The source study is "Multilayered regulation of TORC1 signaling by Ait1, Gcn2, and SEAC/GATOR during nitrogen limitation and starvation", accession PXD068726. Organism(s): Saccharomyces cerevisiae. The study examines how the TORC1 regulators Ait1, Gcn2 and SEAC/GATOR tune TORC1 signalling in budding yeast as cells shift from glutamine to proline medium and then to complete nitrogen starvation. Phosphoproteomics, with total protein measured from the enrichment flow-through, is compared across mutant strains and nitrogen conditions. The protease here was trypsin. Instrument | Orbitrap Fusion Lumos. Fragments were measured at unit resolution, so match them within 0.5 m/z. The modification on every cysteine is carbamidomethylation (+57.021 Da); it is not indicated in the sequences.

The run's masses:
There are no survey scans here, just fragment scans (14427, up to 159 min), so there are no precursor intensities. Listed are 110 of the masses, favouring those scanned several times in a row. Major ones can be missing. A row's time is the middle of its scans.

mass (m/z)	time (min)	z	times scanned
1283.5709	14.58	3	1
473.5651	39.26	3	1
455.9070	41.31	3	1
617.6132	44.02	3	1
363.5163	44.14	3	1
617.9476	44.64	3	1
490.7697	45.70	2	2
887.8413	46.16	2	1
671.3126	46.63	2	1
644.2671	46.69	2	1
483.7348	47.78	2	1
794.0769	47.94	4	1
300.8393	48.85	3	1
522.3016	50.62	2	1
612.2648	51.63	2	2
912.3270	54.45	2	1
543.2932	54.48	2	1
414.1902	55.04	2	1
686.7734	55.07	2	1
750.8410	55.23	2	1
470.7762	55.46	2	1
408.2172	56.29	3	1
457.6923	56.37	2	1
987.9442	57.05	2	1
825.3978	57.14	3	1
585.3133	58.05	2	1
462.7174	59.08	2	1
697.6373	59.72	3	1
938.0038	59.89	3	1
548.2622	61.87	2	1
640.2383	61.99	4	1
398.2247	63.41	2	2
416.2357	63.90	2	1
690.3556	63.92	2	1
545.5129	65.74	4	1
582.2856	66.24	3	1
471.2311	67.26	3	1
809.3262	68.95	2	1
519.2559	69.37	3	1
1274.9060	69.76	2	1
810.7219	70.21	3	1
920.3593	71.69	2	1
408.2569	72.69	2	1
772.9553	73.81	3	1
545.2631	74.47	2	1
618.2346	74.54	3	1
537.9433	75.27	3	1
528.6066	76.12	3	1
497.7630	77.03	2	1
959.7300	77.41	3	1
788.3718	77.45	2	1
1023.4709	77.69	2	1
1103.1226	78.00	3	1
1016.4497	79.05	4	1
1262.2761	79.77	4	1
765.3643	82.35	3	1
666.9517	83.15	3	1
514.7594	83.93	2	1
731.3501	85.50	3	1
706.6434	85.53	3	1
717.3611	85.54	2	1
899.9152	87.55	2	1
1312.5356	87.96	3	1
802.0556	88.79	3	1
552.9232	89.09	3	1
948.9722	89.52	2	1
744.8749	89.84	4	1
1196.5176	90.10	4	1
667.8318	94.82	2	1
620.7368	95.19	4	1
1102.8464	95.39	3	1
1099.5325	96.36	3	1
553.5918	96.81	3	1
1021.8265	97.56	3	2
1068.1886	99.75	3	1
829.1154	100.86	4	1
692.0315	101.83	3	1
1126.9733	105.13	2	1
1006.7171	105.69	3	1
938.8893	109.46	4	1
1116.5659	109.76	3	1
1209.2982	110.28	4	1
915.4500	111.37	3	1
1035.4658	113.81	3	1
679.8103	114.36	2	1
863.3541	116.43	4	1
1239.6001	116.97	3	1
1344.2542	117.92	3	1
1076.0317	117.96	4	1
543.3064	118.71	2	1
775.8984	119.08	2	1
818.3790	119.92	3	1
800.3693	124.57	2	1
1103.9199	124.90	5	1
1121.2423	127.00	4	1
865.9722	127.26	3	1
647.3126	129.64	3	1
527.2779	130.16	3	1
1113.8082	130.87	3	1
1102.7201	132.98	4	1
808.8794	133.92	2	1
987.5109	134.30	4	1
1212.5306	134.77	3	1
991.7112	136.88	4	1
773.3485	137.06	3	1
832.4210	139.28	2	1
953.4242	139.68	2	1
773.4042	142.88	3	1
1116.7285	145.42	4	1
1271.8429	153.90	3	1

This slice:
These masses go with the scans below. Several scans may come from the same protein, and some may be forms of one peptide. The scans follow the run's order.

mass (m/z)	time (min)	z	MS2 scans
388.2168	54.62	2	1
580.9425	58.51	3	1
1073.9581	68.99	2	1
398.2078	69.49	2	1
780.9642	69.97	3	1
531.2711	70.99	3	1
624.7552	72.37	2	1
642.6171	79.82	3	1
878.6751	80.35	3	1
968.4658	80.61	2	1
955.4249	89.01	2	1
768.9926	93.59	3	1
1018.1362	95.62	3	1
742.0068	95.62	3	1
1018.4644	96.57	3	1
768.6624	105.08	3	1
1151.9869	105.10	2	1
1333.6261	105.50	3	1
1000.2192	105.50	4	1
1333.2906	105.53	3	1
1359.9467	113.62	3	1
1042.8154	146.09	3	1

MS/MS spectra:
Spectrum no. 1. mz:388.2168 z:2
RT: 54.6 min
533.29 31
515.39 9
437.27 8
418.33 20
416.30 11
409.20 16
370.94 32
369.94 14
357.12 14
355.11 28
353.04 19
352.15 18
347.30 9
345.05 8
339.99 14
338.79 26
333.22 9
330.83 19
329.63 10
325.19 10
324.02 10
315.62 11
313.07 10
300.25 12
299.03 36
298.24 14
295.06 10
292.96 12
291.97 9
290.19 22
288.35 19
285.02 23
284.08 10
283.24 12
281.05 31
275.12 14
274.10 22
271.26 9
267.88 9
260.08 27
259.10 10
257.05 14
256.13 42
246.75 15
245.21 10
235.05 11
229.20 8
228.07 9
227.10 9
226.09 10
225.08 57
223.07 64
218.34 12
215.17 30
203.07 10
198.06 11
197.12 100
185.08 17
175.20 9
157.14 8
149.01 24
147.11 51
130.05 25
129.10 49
Call: EIDSAIK (0.90)
Annotated peaks: y1 = 147.11, y2 = 260.08, y4 = 418.33, y5 = 533.29, y1-H2O = 129.10, b2-H2O = 225.08, a2 = 215.17

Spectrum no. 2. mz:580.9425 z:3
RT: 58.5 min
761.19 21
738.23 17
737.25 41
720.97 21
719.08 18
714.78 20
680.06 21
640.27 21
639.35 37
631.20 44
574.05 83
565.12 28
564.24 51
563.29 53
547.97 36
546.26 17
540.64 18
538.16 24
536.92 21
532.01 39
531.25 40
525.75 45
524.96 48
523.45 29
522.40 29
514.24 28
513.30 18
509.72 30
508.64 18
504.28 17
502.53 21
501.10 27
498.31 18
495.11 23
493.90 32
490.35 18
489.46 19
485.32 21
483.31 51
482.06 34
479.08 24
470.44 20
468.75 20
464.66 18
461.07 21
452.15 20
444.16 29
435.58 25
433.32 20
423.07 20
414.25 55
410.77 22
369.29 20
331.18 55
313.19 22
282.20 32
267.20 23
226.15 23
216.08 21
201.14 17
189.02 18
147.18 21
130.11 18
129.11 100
Call: NTS[Phospho]PDPALKPKT[Phospho]PSK (0.60); alternatively NT[Phospho]SPDPALKPKT[Phospho]PSK (0.25); alternatively NTS[Phospho]PDPALKPKTPS[Phospho]K (0.05)
Annotated peaks (first sequence): y1 = 147.18, y3 = 331.18, y6 = 737.25, y7++ = 433.32, y10++ = 574.05, y12++ = 680.06, b2 = 216.08, y1-H2O = 129.11, y3-H2O = 313.19, y4-H3PO4 = 414.25, y6-H3PO4 = 639.35, b10-H3PO4++ or b9++ = 502.53, y10-H3PO4++ or y9++ = 524.96, y11++ or y12-H3PO4++ = 631.20, y6 13C = 738.23

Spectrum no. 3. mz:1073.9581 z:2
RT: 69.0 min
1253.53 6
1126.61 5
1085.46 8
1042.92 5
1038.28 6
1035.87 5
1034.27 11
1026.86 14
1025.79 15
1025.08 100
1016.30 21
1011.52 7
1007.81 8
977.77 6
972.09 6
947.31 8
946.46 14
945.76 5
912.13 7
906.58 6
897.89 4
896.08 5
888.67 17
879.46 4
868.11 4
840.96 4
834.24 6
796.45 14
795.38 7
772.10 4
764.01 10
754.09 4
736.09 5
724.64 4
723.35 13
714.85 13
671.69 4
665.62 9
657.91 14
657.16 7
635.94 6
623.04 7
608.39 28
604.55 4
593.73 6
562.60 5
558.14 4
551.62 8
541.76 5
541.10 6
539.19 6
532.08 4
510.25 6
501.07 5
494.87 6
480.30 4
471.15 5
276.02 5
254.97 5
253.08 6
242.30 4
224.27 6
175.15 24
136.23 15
Call: ASDSQDDDIRSASTT[Phospho]NLDR (0.30); alternatively ASDSQDDDIRSAS[Phospho]TTNLDR (0.25); alternatively ASDSQDDDIRS[Phospho]ASTTNLDR (0.20); alternatively ASDSQDDDIRSAST[Phospho]TNLDR (0.20)
Annotated peaks (first sequence): y1 = 175.15, y12++ = 714.85, b8 = 834.24, y9-H3PO4 = 946.46, y11-H3PO4++ = 608.39, y13-H3PO4++ = 723.35, y16-H3PO4++ = 888.67, b5-H2O = 471.15, b10-H2O = 1085.46, precursor-H3PO4++ = 1025.08

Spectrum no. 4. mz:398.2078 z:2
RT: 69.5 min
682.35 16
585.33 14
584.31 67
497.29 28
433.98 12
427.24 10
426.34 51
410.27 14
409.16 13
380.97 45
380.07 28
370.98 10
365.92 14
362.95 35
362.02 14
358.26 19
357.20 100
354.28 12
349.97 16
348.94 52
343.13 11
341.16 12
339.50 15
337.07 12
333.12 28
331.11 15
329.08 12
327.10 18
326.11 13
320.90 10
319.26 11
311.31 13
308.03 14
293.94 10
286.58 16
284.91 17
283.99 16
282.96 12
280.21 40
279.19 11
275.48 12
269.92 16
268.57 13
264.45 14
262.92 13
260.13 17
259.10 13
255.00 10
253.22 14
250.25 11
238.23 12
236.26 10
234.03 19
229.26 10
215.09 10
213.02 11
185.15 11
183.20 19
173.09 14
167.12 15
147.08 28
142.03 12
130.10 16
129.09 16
Call: no confident match

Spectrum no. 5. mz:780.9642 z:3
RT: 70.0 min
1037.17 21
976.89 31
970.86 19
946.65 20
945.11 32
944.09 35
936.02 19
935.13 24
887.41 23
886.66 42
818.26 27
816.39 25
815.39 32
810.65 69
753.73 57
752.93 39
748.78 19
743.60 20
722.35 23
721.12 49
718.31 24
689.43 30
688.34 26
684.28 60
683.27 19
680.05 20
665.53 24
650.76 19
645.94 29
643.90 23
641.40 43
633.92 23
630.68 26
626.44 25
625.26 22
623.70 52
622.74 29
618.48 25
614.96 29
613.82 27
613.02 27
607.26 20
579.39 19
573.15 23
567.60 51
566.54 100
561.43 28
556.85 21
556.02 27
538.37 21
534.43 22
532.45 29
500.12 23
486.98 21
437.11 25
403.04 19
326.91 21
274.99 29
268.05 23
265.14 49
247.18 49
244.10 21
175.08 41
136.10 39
Call: EYDS[Phospho]M[Oxidation]DEEDCRHTMSAIR (0.60); alternatively EY[Phospho]DSM[Oxidation]DEEDCRHTMSAIR (0.30)
Annotated peaks (first sequence): y1 = 175.08, y7 = 815.39, y9++ = 566.54, y10++ = 623.70, y11++ = 688.34, y12++ = 752.93, y13++ = 810.65, a2 = 265.14, imm. Y = 136.10

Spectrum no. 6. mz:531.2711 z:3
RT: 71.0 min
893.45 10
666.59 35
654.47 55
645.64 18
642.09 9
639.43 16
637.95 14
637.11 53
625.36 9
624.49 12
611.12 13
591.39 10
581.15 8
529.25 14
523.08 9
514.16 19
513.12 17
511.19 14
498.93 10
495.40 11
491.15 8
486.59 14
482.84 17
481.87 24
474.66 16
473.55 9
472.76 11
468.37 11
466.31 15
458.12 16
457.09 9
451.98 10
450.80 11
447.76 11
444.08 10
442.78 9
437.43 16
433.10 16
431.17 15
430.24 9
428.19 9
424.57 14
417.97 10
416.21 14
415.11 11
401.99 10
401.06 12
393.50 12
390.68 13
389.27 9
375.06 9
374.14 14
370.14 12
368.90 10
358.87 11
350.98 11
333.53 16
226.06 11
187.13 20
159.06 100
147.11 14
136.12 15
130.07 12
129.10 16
Call: SVST[Phospho]EDNIHLLRK (0.70); alternatively SVS[Phospho]TEDNIHLLRK (0.30)
Annotated peaks (first sequence): y1 = 147.11, y3 = 416.21, y4 = 529.25, y5 = 666.59, y7 = 893.45, b2 = 187.13, b11++ = 645.64, y11-H3PO4++ = 654.47, a2 = 159.06, precursor-H3PO4+++ = 498.93

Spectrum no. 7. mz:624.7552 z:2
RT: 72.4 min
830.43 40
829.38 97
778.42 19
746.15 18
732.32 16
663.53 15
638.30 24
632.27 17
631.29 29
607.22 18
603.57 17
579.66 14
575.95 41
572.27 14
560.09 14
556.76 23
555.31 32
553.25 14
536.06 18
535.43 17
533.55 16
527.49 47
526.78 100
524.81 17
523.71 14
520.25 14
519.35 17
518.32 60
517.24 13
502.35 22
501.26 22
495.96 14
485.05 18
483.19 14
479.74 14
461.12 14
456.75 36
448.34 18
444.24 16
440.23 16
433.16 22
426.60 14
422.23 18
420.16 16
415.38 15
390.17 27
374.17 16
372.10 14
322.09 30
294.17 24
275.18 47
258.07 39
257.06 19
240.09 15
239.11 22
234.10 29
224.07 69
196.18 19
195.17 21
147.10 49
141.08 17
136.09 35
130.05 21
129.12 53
Call: S[Phospho]AT[Phospho]PTLQDQK (0.99)
Annotated peaks: y1 = 147.10, y2 = 275.18, y3 = 390.17, y4 = 518.32, y5 = 631.29, y6 = 732.32, y7 = 829.38, y7++ = 415.38, b2 = 239.11, b3 = 420.16, b4 = 517.24, y1-H2O = 129.12, y4-NH3 = 501.26, y8-H3PO4++ = 456.75, b2-H3PO4 = 141.08, b3-H3PO4 = 322.09, precursor-H3PO4++ = 575.95, y4 13C = 519.35, y7 13C = 830.43

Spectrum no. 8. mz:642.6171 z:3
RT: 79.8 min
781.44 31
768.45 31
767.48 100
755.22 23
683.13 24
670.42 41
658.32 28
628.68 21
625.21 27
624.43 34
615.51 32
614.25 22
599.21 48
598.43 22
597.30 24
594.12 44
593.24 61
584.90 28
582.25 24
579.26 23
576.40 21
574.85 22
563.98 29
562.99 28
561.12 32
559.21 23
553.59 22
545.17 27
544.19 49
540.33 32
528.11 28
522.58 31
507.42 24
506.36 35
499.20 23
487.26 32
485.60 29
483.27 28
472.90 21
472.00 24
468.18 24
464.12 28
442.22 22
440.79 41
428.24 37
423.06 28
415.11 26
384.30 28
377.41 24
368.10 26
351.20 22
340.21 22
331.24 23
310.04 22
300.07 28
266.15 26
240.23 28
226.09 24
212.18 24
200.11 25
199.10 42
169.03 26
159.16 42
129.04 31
Call: S[Phospho]M[Oxidation]TPEITSSEPANGPPSK (0.50); alternatively SM[Oxidation]T[Phospho]PEITSSEPANGPPSK (0.30); alternatively SM[Oxidation]TPEITSS[Phospho]EPANGPPSK (0.10)
Annotated peaks (first sequence): y3 = 331.24, y4 = 428.24, y6 = 599.21, y7 = 670.42, y8 = 767.48, b6 = 755.22, b5-H3PO4 = 544.19, b12-H3PO4++ = 615.51, y8 13C = 768.45

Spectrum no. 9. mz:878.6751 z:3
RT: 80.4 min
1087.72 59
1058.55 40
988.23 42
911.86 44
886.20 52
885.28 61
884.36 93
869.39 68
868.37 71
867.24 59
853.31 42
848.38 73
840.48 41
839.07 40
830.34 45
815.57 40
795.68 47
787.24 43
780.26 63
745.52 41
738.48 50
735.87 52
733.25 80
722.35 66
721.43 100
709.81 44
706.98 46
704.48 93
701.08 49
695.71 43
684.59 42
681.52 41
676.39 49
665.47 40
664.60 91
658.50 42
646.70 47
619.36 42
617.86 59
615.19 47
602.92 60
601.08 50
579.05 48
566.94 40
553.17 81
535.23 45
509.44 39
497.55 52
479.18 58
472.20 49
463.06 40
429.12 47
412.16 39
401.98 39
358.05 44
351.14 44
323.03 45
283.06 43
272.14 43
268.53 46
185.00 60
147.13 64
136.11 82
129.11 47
Call: AAAHQQNYFNDS[Phospho]DDEDDEDNIK (0.95); alternatively AAAHQQNY[Phospho]FNDSDDEDDEDNIK (0.05)
Annotated peaks (first sequence): y1 = 147.13, y6 = 733.25, y7 = 848.38, y12++ = 745.52, b4 = 351.14, b5 = 479.18, b7 = 721.43, b8 = 884.36, imm. Y = 136.11, b8 13C = 885.28

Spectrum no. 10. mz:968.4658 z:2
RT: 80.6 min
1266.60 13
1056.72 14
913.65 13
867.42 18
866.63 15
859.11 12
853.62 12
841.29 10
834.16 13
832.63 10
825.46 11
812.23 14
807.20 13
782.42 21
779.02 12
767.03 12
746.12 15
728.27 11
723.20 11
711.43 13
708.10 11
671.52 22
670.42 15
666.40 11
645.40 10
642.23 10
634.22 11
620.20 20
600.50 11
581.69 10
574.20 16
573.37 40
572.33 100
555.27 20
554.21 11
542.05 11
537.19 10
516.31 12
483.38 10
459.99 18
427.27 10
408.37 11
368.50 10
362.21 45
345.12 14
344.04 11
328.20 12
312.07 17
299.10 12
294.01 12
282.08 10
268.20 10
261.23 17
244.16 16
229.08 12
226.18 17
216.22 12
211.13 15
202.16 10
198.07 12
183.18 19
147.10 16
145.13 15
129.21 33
Call: TANNDDDIKS[Phospho]PIPITNK (0.98)
Annotated peaks: y1 = 147.10, y2 = 261.23, y3 = 362.21, y5 = 572.33, y7 = 782.42, y14++ = 825.46, b5 = 516.31, b7 = 746.12, y1-H2O = 129.21, y2-NH3 = 244.16, y3-NH3 = 345.12, y5-NH3 = 555.27, b7-H2O = 728.27, b8-H2O = 841.29, b12-H3PO4 = 1266.60, a2 = 145.13, y5 13C = 573.37

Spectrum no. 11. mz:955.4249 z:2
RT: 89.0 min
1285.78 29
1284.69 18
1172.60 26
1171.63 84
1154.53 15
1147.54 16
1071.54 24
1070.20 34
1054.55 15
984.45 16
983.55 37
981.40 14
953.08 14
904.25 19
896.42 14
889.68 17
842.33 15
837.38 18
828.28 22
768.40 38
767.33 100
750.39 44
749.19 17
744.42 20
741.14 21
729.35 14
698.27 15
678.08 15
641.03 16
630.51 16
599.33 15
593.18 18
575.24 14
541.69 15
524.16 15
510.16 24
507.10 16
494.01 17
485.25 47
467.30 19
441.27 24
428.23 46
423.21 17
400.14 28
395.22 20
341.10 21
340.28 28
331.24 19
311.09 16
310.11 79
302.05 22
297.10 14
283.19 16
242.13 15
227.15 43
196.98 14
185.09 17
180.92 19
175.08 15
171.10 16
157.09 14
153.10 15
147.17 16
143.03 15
Call: SMT[Phospho]PEITSSEPANGPPSK (0.60); alternatively S[Phospho]MTPEITSSEPANGPPSK (0.35)
Annotated peaks (first sequence): y1 = 147.17, y3 = 331.24, y4 = 428.23, y5 = 485.25, y6 = 599.33, y8 = 767.33, y9 = 896.42, y10 = 983.55, y11 = 1070.20, y12 = 1171.63, y13 = 1284.69, b3 = 400.14, y5-H2O = 467.30, y8-NH3 = 750.39, y12-NH3 = 1154.53, b3-H3PO4 = 302.05, y8 13C = 768.40, y10 13C = 984.45, y12 13C = 1172.60

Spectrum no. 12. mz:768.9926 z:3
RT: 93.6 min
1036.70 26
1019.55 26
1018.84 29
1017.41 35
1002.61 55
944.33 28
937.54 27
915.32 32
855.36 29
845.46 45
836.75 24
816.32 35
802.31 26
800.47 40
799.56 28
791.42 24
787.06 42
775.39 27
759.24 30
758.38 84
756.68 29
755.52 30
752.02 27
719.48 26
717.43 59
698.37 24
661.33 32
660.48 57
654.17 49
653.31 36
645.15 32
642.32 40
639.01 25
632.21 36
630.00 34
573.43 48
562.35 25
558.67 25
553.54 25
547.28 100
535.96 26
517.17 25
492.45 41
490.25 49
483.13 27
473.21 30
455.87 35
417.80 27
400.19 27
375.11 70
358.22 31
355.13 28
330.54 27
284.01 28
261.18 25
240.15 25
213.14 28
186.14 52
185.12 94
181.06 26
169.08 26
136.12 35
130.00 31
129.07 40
Call: RSSS[Phospho]FLGQGDSTSDFYDNNK (0.35); alternatively RSS[Phospho]SFLGQGDSTSDFYDNNK (0.30); alternatively RS[Phospho]SSFLGQGDSTSDFYDNNK (0.30)
Annotated peaks (first sequence): y2 = 261.18, y3 = 375.11, y4 = 490.25, y5 = 653.31, y6 = 800.47, y7 = 915.32, y8 = 1002.61, b5 = 645.15, b6 = 758.38, b10++ = 558.67, y4-NH3 = 473.21, b4-H3PO4 = 400.19, b5-H3PO4 = 547.28, b7-H3PO4 = 717.43, b8-H3PO4 = 845.46, a1 or y1-H2O = 129.07, imm. Y = 136.12, b6 13C = 759.24

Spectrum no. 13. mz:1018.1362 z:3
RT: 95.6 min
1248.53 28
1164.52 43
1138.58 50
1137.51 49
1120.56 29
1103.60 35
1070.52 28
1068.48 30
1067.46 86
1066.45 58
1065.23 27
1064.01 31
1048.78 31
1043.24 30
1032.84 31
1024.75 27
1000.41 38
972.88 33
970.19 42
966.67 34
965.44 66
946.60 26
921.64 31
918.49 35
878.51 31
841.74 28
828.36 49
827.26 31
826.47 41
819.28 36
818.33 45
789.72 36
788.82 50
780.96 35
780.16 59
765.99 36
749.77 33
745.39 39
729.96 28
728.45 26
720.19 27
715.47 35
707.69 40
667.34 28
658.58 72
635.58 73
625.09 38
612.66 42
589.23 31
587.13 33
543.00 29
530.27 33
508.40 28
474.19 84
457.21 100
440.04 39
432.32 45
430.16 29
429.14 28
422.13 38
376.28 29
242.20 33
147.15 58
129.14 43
Call: KGSSNPPSASSSNNNFLQATFSNGAS[Phospho]TATK (0.35); alternatively KGSSNPPSASSSNNNFLQATFS[Phospho]NGASTATK (0.25); alternatively KGSSNPPSASSSNNNFLQATFSNGAST[Phospho]ATK (0.20); alternatively KGSSNPPSASSSNNNFLQATFSNGASTAT[Phospho]K (0.05)
Annotated peaks (first sequence): y1 = 147.15, y5 = 587.13, y11 = 1164.52, b5 = 474.19, b9 = 826.47, b11 = 1000.41, b16++ = 788.82, y1-H2O = 129.14, y9-H3PO4 = 818.33, y10-H3PO4 = 965.44, y11-H3PO4 = 1066.45, y12-H3PO4 = 1137.51, b10++ or b5-NH3 = 457.21, b14++ or y6 = 658.58, y7 or b15++ = 715.47, y20++ or b12-NH3 = 1070.52

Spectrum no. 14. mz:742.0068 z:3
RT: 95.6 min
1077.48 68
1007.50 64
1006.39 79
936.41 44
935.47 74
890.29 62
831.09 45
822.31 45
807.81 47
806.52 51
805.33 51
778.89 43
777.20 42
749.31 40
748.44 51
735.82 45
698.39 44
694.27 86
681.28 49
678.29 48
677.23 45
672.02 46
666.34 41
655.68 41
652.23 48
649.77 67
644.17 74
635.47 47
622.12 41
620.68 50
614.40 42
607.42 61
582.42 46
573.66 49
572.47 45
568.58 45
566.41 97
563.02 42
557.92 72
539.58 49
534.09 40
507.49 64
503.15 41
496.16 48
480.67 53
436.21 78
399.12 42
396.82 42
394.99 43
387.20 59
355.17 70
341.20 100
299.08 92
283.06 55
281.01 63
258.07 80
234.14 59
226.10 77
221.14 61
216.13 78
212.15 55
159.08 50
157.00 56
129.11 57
Call: NTSS[Phospho]PPISPNAAAIQEEDSSK isolated at M+1 (0.45); alternatively NTSSPPIS[Phospho]PNAAAIQEEDSSK isolated at M+1 (0.45); alternatively NTS[Phospho]SPPISPNAAAIQEEDSSK isolated at M+1 (0.10)
Annotated peaks (first sequence): y2 = 234.14, y4 = 436.21, y6 = 694.27, y7 = 822.31, y8 = 935.47, y9 = 1006.39, y10 = 1077.48, y10++ = 539.58, b2 = 216.13, b11++ = 573.66, y1-H2O = 129.11, precursor-H2O+++ = 735.82, y8 13C = 936.41, y9 13C = 1007.50

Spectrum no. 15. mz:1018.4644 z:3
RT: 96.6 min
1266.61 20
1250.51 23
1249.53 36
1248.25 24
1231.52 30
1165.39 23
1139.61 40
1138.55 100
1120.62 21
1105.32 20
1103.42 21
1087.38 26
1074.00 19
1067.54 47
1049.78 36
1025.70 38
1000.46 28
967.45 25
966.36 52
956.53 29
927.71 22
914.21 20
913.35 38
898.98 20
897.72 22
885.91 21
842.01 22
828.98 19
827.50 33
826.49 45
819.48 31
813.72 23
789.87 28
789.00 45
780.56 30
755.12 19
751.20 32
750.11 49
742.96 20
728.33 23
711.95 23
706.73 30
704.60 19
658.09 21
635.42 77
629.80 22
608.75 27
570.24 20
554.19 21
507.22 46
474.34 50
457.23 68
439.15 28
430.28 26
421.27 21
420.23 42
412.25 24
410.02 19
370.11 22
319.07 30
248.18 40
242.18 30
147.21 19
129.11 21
Call: KGSSNPPSASSSNNNFLQATFS[Phospho]N[Deamidated]GASTATK (0.90)
Annotated peaks: y1 = 147.21, y2 = 248.18, y3 = 319.07, y4 = 420.23, y5 = 507.22, y7 = 635.42, y8 = 750.11, y11 = 1165.39, b5 = 474.34, b9 = 826.49, b10 = 913.35, b11 = 1000.46, b12 = 1087.38, b16++ = 789.00, y1-H2O = 129.11, y9-H3PO4 = 819.48, y10-H3PO4 = 966.36, y11-H3PO4 = 1067.54, y12-H3PO4 = 1138.55, y13-H3PO4 = 1266.61, b6-NH3 = 554.19, b22-H3PO4++ = 1103.42, b10++ or b5-NH3 = 457.23, b10 13C = 914.21, y10-H3PO4 13C = 967.45, y12-H3PO4 13C = 1139.61

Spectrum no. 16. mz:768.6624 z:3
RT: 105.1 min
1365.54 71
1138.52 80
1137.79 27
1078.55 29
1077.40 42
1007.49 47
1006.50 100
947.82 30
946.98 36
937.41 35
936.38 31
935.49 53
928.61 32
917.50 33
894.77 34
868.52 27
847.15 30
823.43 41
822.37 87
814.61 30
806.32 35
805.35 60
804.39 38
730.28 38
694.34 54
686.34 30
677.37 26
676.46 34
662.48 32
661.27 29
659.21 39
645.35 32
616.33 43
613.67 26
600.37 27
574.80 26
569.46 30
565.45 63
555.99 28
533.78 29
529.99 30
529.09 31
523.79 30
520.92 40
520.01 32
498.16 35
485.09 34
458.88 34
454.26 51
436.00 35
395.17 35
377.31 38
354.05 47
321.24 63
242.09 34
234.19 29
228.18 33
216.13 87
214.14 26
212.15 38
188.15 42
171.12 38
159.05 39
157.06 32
Call: NTSS[Phospho]PPIS[Phospho]PNAAAIQEEDSSK isolated at M+1 (0.65); alternatively NTS[Phospho]SPPIS[Phospho]PNAAAIQEEDSSK isolated at M+1 (0.15); alternatively NTS[Phospho]S[Phospho]PPISPNAAAIQEEDSSK isolated at M+1 (0.10)
Annotated peaks (first sequence): y2 = 234.19, y3 = 321.24, y6 = 694.34, y7 = 822.37, y8 = 935.49, y9 = 1006.50, y10 = 1077.40, y11++ = 574.80, y17++ = 917.50, b2 = 216.13, b11++ = 613.67, b15++ = 805.35, y17-H3PO4++ = 868.52, b12-H3PO4++ = 600.37, a2 = 188.15, y7 13C = 823.43, y8 13C = 936.38, y9 13C = 1007.49, y10 13C = 1078.55

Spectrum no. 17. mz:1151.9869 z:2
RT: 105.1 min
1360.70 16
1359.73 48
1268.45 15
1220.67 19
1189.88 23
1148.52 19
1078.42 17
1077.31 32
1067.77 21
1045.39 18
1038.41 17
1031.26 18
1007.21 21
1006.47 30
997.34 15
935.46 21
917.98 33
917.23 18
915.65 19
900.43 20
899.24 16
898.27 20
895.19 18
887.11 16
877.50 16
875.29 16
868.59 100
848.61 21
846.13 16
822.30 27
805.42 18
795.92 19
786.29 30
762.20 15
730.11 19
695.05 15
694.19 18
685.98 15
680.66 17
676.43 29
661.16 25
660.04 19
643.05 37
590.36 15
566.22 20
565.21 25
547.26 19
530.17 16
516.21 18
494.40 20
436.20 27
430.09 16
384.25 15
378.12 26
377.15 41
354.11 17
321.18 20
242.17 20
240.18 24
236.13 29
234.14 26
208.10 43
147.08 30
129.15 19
Call: NTSS[Phospho]PPIS[Phospho]PNAAAIQEEDSSK (0.40); alternatively NT[Phospho]SSPPIS[Phospho]PNAAAIQEEDSSK (0.20); alternatively NT[Phospho]SS[Phospho]PPISPNAAAIQEEDSSK (0.10); alternatively NTS[Phospho]SPPIS[Phospho]PNAAAIQEEDSSK (0.10); alternatively another sequence or form (0.20)
Annotated peaks (first sequence): y1 = 147.08, y2 = 234.14, y3 = 321.18, y4 = 436.20, y5 = 565.21, y6 = 694.19, y7 = 822.30, y8 = 935.46, y9 = 1006.47, y10 = 1077.31, y11 = 1148.52, y13 = 1359.73, y1-H2O = 129.15, y5-H2O = 547.26, y17-H3PO4++ = 868.59, y10 13C = 1078.42, y13 13C = 1360.70

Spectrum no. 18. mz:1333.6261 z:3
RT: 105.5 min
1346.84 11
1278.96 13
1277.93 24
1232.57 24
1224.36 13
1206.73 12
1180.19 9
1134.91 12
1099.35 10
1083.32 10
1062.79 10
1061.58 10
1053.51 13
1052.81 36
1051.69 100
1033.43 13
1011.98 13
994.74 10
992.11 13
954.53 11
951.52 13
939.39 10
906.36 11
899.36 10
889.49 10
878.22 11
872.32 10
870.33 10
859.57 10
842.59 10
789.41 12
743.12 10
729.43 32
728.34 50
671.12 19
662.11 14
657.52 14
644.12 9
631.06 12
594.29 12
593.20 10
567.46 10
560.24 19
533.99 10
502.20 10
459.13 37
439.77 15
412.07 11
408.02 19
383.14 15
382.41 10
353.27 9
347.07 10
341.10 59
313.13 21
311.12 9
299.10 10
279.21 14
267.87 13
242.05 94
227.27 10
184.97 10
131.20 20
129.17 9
Call: IQVATTTYEDNVTPQTDDNFVSNS[Phospho]PEPPEPATPSKK isolated at M+1 (0.75); alternatively IQVATTTYEDNVTPQTDDNFVS[Phospho]NSPEPPEPATPSKK isolated at M+1 (0.10); alternatively another sequence or form (0.15)
Annotated peaks (first sequence): y4 = 459.13, y5 = 560.24, y7 = 728.34, b2 = 242.05, b3 = 341.10, b4 = 412.07, y19-H3PO4++ = 1011.98, y23-H3PO4++ = 1232.57, a3 = 313.13, y9 or y18-H3PO4++ = 954.53, y10 or y19-H2O++ = 1051.69

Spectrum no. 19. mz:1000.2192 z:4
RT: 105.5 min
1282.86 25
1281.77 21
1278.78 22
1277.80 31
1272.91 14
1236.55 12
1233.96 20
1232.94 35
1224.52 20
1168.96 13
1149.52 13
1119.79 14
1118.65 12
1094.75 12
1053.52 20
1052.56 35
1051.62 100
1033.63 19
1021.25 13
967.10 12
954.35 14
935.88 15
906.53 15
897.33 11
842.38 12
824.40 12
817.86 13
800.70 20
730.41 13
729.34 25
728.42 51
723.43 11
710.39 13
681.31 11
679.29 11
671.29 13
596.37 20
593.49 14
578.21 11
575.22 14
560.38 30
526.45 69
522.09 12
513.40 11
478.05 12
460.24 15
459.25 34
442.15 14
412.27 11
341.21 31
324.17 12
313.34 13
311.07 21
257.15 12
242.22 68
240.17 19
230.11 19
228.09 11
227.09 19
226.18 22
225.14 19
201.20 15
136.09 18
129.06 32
Call: IQVATTTYEDNVTPQTDDNFVSNS[Phospho]PEPPEPATPSKK (0.70); alternatively IQVATTTYEDNVTPQTDDNFVS[Phospho]NSPEPPEPATPSKK (0.20)
Annotated peaks (first sequence): y4 = 459.25, y5 = 560.38, y7 = 728.42, y9++ = 478.05, y10 = 1051.62, y10++ = 526.45, y21++ = 1168.96, y22++ = 1232.94, y23++ = 1281.77, b2 = 242.22, b3 = 341.21, b4 = 412.27, b5 = 513.40, b11 = 1236.55, y1-H2O = 129.06, y10-H2O = 1033.63, b2-NH3 = 225.14, b6-H2O = 596.37, a3 = 313.34, y2-H2O or b5++ = 257.15, y20++ or b20-H2O++ = 1118.65, y12 or b23++ = 1277.80, imm. Y = 136.09, y7 13C = 729.34, y10 13C = 1052.56

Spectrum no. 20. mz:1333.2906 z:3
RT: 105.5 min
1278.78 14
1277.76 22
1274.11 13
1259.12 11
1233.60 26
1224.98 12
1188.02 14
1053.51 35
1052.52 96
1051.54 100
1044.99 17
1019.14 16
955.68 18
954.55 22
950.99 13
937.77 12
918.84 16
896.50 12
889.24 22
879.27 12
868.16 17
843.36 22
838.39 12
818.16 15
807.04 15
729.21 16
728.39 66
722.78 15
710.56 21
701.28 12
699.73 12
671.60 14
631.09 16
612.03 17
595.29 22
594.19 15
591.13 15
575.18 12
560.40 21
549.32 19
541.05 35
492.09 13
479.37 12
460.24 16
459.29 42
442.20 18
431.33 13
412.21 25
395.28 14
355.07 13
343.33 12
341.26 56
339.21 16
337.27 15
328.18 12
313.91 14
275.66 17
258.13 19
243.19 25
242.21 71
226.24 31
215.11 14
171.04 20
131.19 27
Call: IQVATTTYEDNVTPQTDDNFVSNS[Phospho]PEPPEPATPSKK (0.65); alternatively IQVATTTYEDNVT[Phospho]PQTDDNFVSNSPEPPEPATPSKK (0.10); alternatively IQVATTTYEDNVTPQTDDNFVS[Phospho]NSPEPPEPATPSKK (0.05); alternatively another sequence or form (0.20)
Annotated peaks (first sequence): y4 = 459.29, y5 = 560.40, y7 = 728.39, y9 = 954.55, y10 = 1051.54, b2 = 242.21, b3 = 341.26, b4 = 412.21, b4-NH3 = 395.28, b19-H2O++ = 1044.99, y12 or b23++ = 1277.76, y4 13C = 460.24, y7 13C = 729.21

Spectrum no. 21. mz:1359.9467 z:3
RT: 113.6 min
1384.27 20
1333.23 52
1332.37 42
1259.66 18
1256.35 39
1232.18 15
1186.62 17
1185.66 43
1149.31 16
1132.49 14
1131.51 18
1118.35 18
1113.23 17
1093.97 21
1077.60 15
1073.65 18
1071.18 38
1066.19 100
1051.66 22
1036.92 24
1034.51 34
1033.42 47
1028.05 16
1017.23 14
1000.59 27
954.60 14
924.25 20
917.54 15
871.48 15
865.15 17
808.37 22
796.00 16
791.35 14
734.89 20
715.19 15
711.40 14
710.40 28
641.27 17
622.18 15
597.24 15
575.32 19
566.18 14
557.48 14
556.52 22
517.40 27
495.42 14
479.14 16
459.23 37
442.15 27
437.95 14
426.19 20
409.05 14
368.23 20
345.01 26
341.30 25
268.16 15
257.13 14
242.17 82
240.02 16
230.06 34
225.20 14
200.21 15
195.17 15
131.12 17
Call: IQVATTTYEDNVT[Phospho]PQTDDNFVSNSPEPPEPAT[Phospho]PSKK (0.35); alternatively IQVAT[Phospho]TTYEDNVTPQTDDNFVSNSPEPPEPAT[Phospho]PSKK (0.20); alternatively IQVATTTY[Phospho]EDNVTPQTDDNFVSNSPEPPEPAT[Phospho]PSKK (0.10); alternatively IQVATTTYEDNVTPQTDDNFVSNS[Phospho]PEPPEPAT[Phospho]PSKK (0.10); alternatively another sequence or form (0.25)
Annotated peaks (first sequence): y4 = 459.23, y4++ = 230.06, y6 = 711.40, y7 = 808.37, y9 = 1034.51, y10 = 1131.51, b2 = 242.17, b3 = 341.30, b18++ = 1036.92, b19++ = 1093.97, y7-H3PO4 = 710.40, y7-NH3 = 791.35, y10-H3PO4++ = 517.40, y12-H3PO4 = 1259.66, y18-H3PO4++ = 954.60, b2-NH3 = 225.20, b18-H2O++ = 1028.05, y2-H2O or b5++ = 257.13, y10 13C = 1132.49

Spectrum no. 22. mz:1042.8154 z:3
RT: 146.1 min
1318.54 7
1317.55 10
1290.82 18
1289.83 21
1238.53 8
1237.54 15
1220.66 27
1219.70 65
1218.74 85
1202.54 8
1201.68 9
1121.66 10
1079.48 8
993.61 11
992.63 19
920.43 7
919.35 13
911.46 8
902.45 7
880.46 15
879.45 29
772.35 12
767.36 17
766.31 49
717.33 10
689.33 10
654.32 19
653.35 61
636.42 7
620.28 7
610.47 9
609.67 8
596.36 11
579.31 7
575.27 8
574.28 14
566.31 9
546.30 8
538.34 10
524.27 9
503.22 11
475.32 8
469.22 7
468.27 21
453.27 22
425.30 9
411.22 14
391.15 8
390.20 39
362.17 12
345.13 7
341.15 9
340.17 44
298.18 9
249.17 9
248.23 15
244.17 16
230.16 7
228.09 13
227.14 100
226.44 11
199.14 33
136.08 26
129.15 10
Call: DNDKTDTFCGT[Phospho]PEYLAPEILLGQGYTK (0.70); alternatively DNDKTDT[Phospho]FCGTPEYLAPEILLGQGYTK (0.20); alternatively DNDKTDTFCGTPEY[Phospho]LAPEILLGQGYTK (0.10)
Annotated peaks (first sequence): y2 = 248.23, y3 = 411.22, y4 = 468.27, y5 = 596.36, y6 = 653.35, y7 = 766.31, y8 = 879.45, y9 = 992.63, y10 = 1121.66, y11 = 1218.74, y12 = 1289.83, b3 = 345.13, b5 = 574.28, b6 = 689.33, y1-H2O = 129.15, y5-NH3 = 579.31, y11-NH3 = 1201.68, b9-H2O = 1079.48, b11-H2O = 1317.55, a5 = 546.30, b7-H2O or b13-H2O++ = 772.35, b15++ or b8-H2O = 919.35, b11-H3PO4 or b21++ = 1237.54, imm. Y = 136.08, y6 13C = 654.32, y7 13C = 767.36, y8 13C = 880.46, y9 13C = 993.61, y11-NH3 13C = 1202.54, y12 13C = 1290.82

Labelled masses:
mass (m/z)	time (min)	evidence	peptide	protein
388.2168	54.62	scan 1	EIDSAIK	PHO88
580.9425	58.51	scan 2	NTS[Phospho]PDPALKPKT[Phospho]PSK (site uncertain)	ORC2
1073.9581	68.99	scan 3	ASDSQDDDIRSASTT[Phospho]NLDR (site uncertain)	BUL2
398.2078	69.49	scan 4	unknown	-
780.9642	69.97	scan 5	EYDS[Phospho]M[Oxidation]DEEDCRHTMSAIR (site uncertain)	CHD1
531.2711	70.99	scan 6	SVST[Phospho]EDNIHLLRK (site uncertain)	BUL2
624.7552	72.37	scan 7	S[Phospho]AT[Phospho]PTLQDQK	BLM10
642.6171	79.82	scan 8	S[Phospho]M[Oxidation]TPEITSSEPANGPPSK (site uncertain)	CHD1
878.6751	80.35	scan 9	AAAHQQNYFNDS[Phospho]DDEDDEDNIK (site uncertain)	CHD1
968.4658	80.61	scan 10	TANNDDDIKS[Phospho]PIPITNK	BLM10
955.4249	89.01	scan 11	SMT[Phospho]PEITSSEPANGPPSK (site uncertain)	CHD1
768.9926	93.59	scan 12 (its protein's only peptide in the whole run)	RSSS[Phospho]FLGQGDSTSDFYDNNK (site uncertain)	APM4 (rests on one peptide)
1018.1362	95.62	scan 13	KGSSNPPSASSSNNNFLQATFSNGAS[Phospho]TATK (site uncertain)	BUL2
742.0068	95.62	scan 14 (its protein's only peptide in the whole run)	NTSS[Phospho]PPISPNAAAIQEEDSSK isolated at M+1 (site uncertain)	PEA2 (rests on one peptide)
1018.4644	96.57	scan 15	KGSSNPPSASSSNNNFLQATFS[Phospho]N[Deamidated]GASTATK	BUL2
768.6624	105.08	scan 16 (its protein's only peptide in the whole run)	NTSS[Phospho]PPIS[Phospho]PNAAAIQEEDSSK isolated at M+1 (site uncertain)	PEA2 (rests on one peptide)
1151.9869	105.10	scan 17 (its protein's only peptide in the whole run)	NTSS[Phospho]PPIS[Phospho]PNAAAIQEEDSSK (site uncertain)	PEA2 (rests on one peptide)
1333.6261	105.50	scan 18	IQVATTTYEDNVTPQTDDNFVSNS[Phospho]PEPPEPATPSKK isolated at M+1 (site uncertain)	ORC2
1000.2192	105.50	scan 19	IQVATTTYEDNVTPQTDDNFVSNS[Phospho]PEPPEPATPSKK (site uncertain)	ORC2
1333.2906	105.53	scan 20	IQVATTTYEDNVTPQTDDNFVSNS[Phospho]PEPPEPATPSKK (site uncertain)	ORC2
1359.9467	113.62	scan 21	IQVATTTYEDNVT[Phospho]PQTDDNFVSNSPEPPEPAT[Phospho]PSKK (only a guess)	ORC2, if the peptide is right
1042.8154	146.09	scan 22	DNDKTDTFCGT[Phospho]PEYLAPEILLGQGYTK (site uncertain)	YPK2

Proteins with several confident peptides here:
- Scans 2, 18, 19 and 20: 2 peptides of Origin recognition complex subunit 2 (ORC2, P32833). These scans cover residues 59-73 and 143-178 of its 620 residues. Scan 21 may belong here too.
- Scans 3, 6, 13 and 15: 3 peptides of Ubiquitin ligase-binding protein BUL2 (BUL2, Q03758). These scans cover residues 19-31, 56-74 and 815-844 of its 920 residues.
- Scans 5, 8, 9 and 11: 3 peptides of Chromo domain-containing protein 1 (CHD1, P32657). These scans cover residues 25-46, 1300-1317 and 1369-1386 of its 1468 residues.
- Scans 7 and 10: 2 peptides of Proteasome activator BLM10 (BLM10, P43583). These scans cover residues 2-18 and 62-71 of its 2143 residues.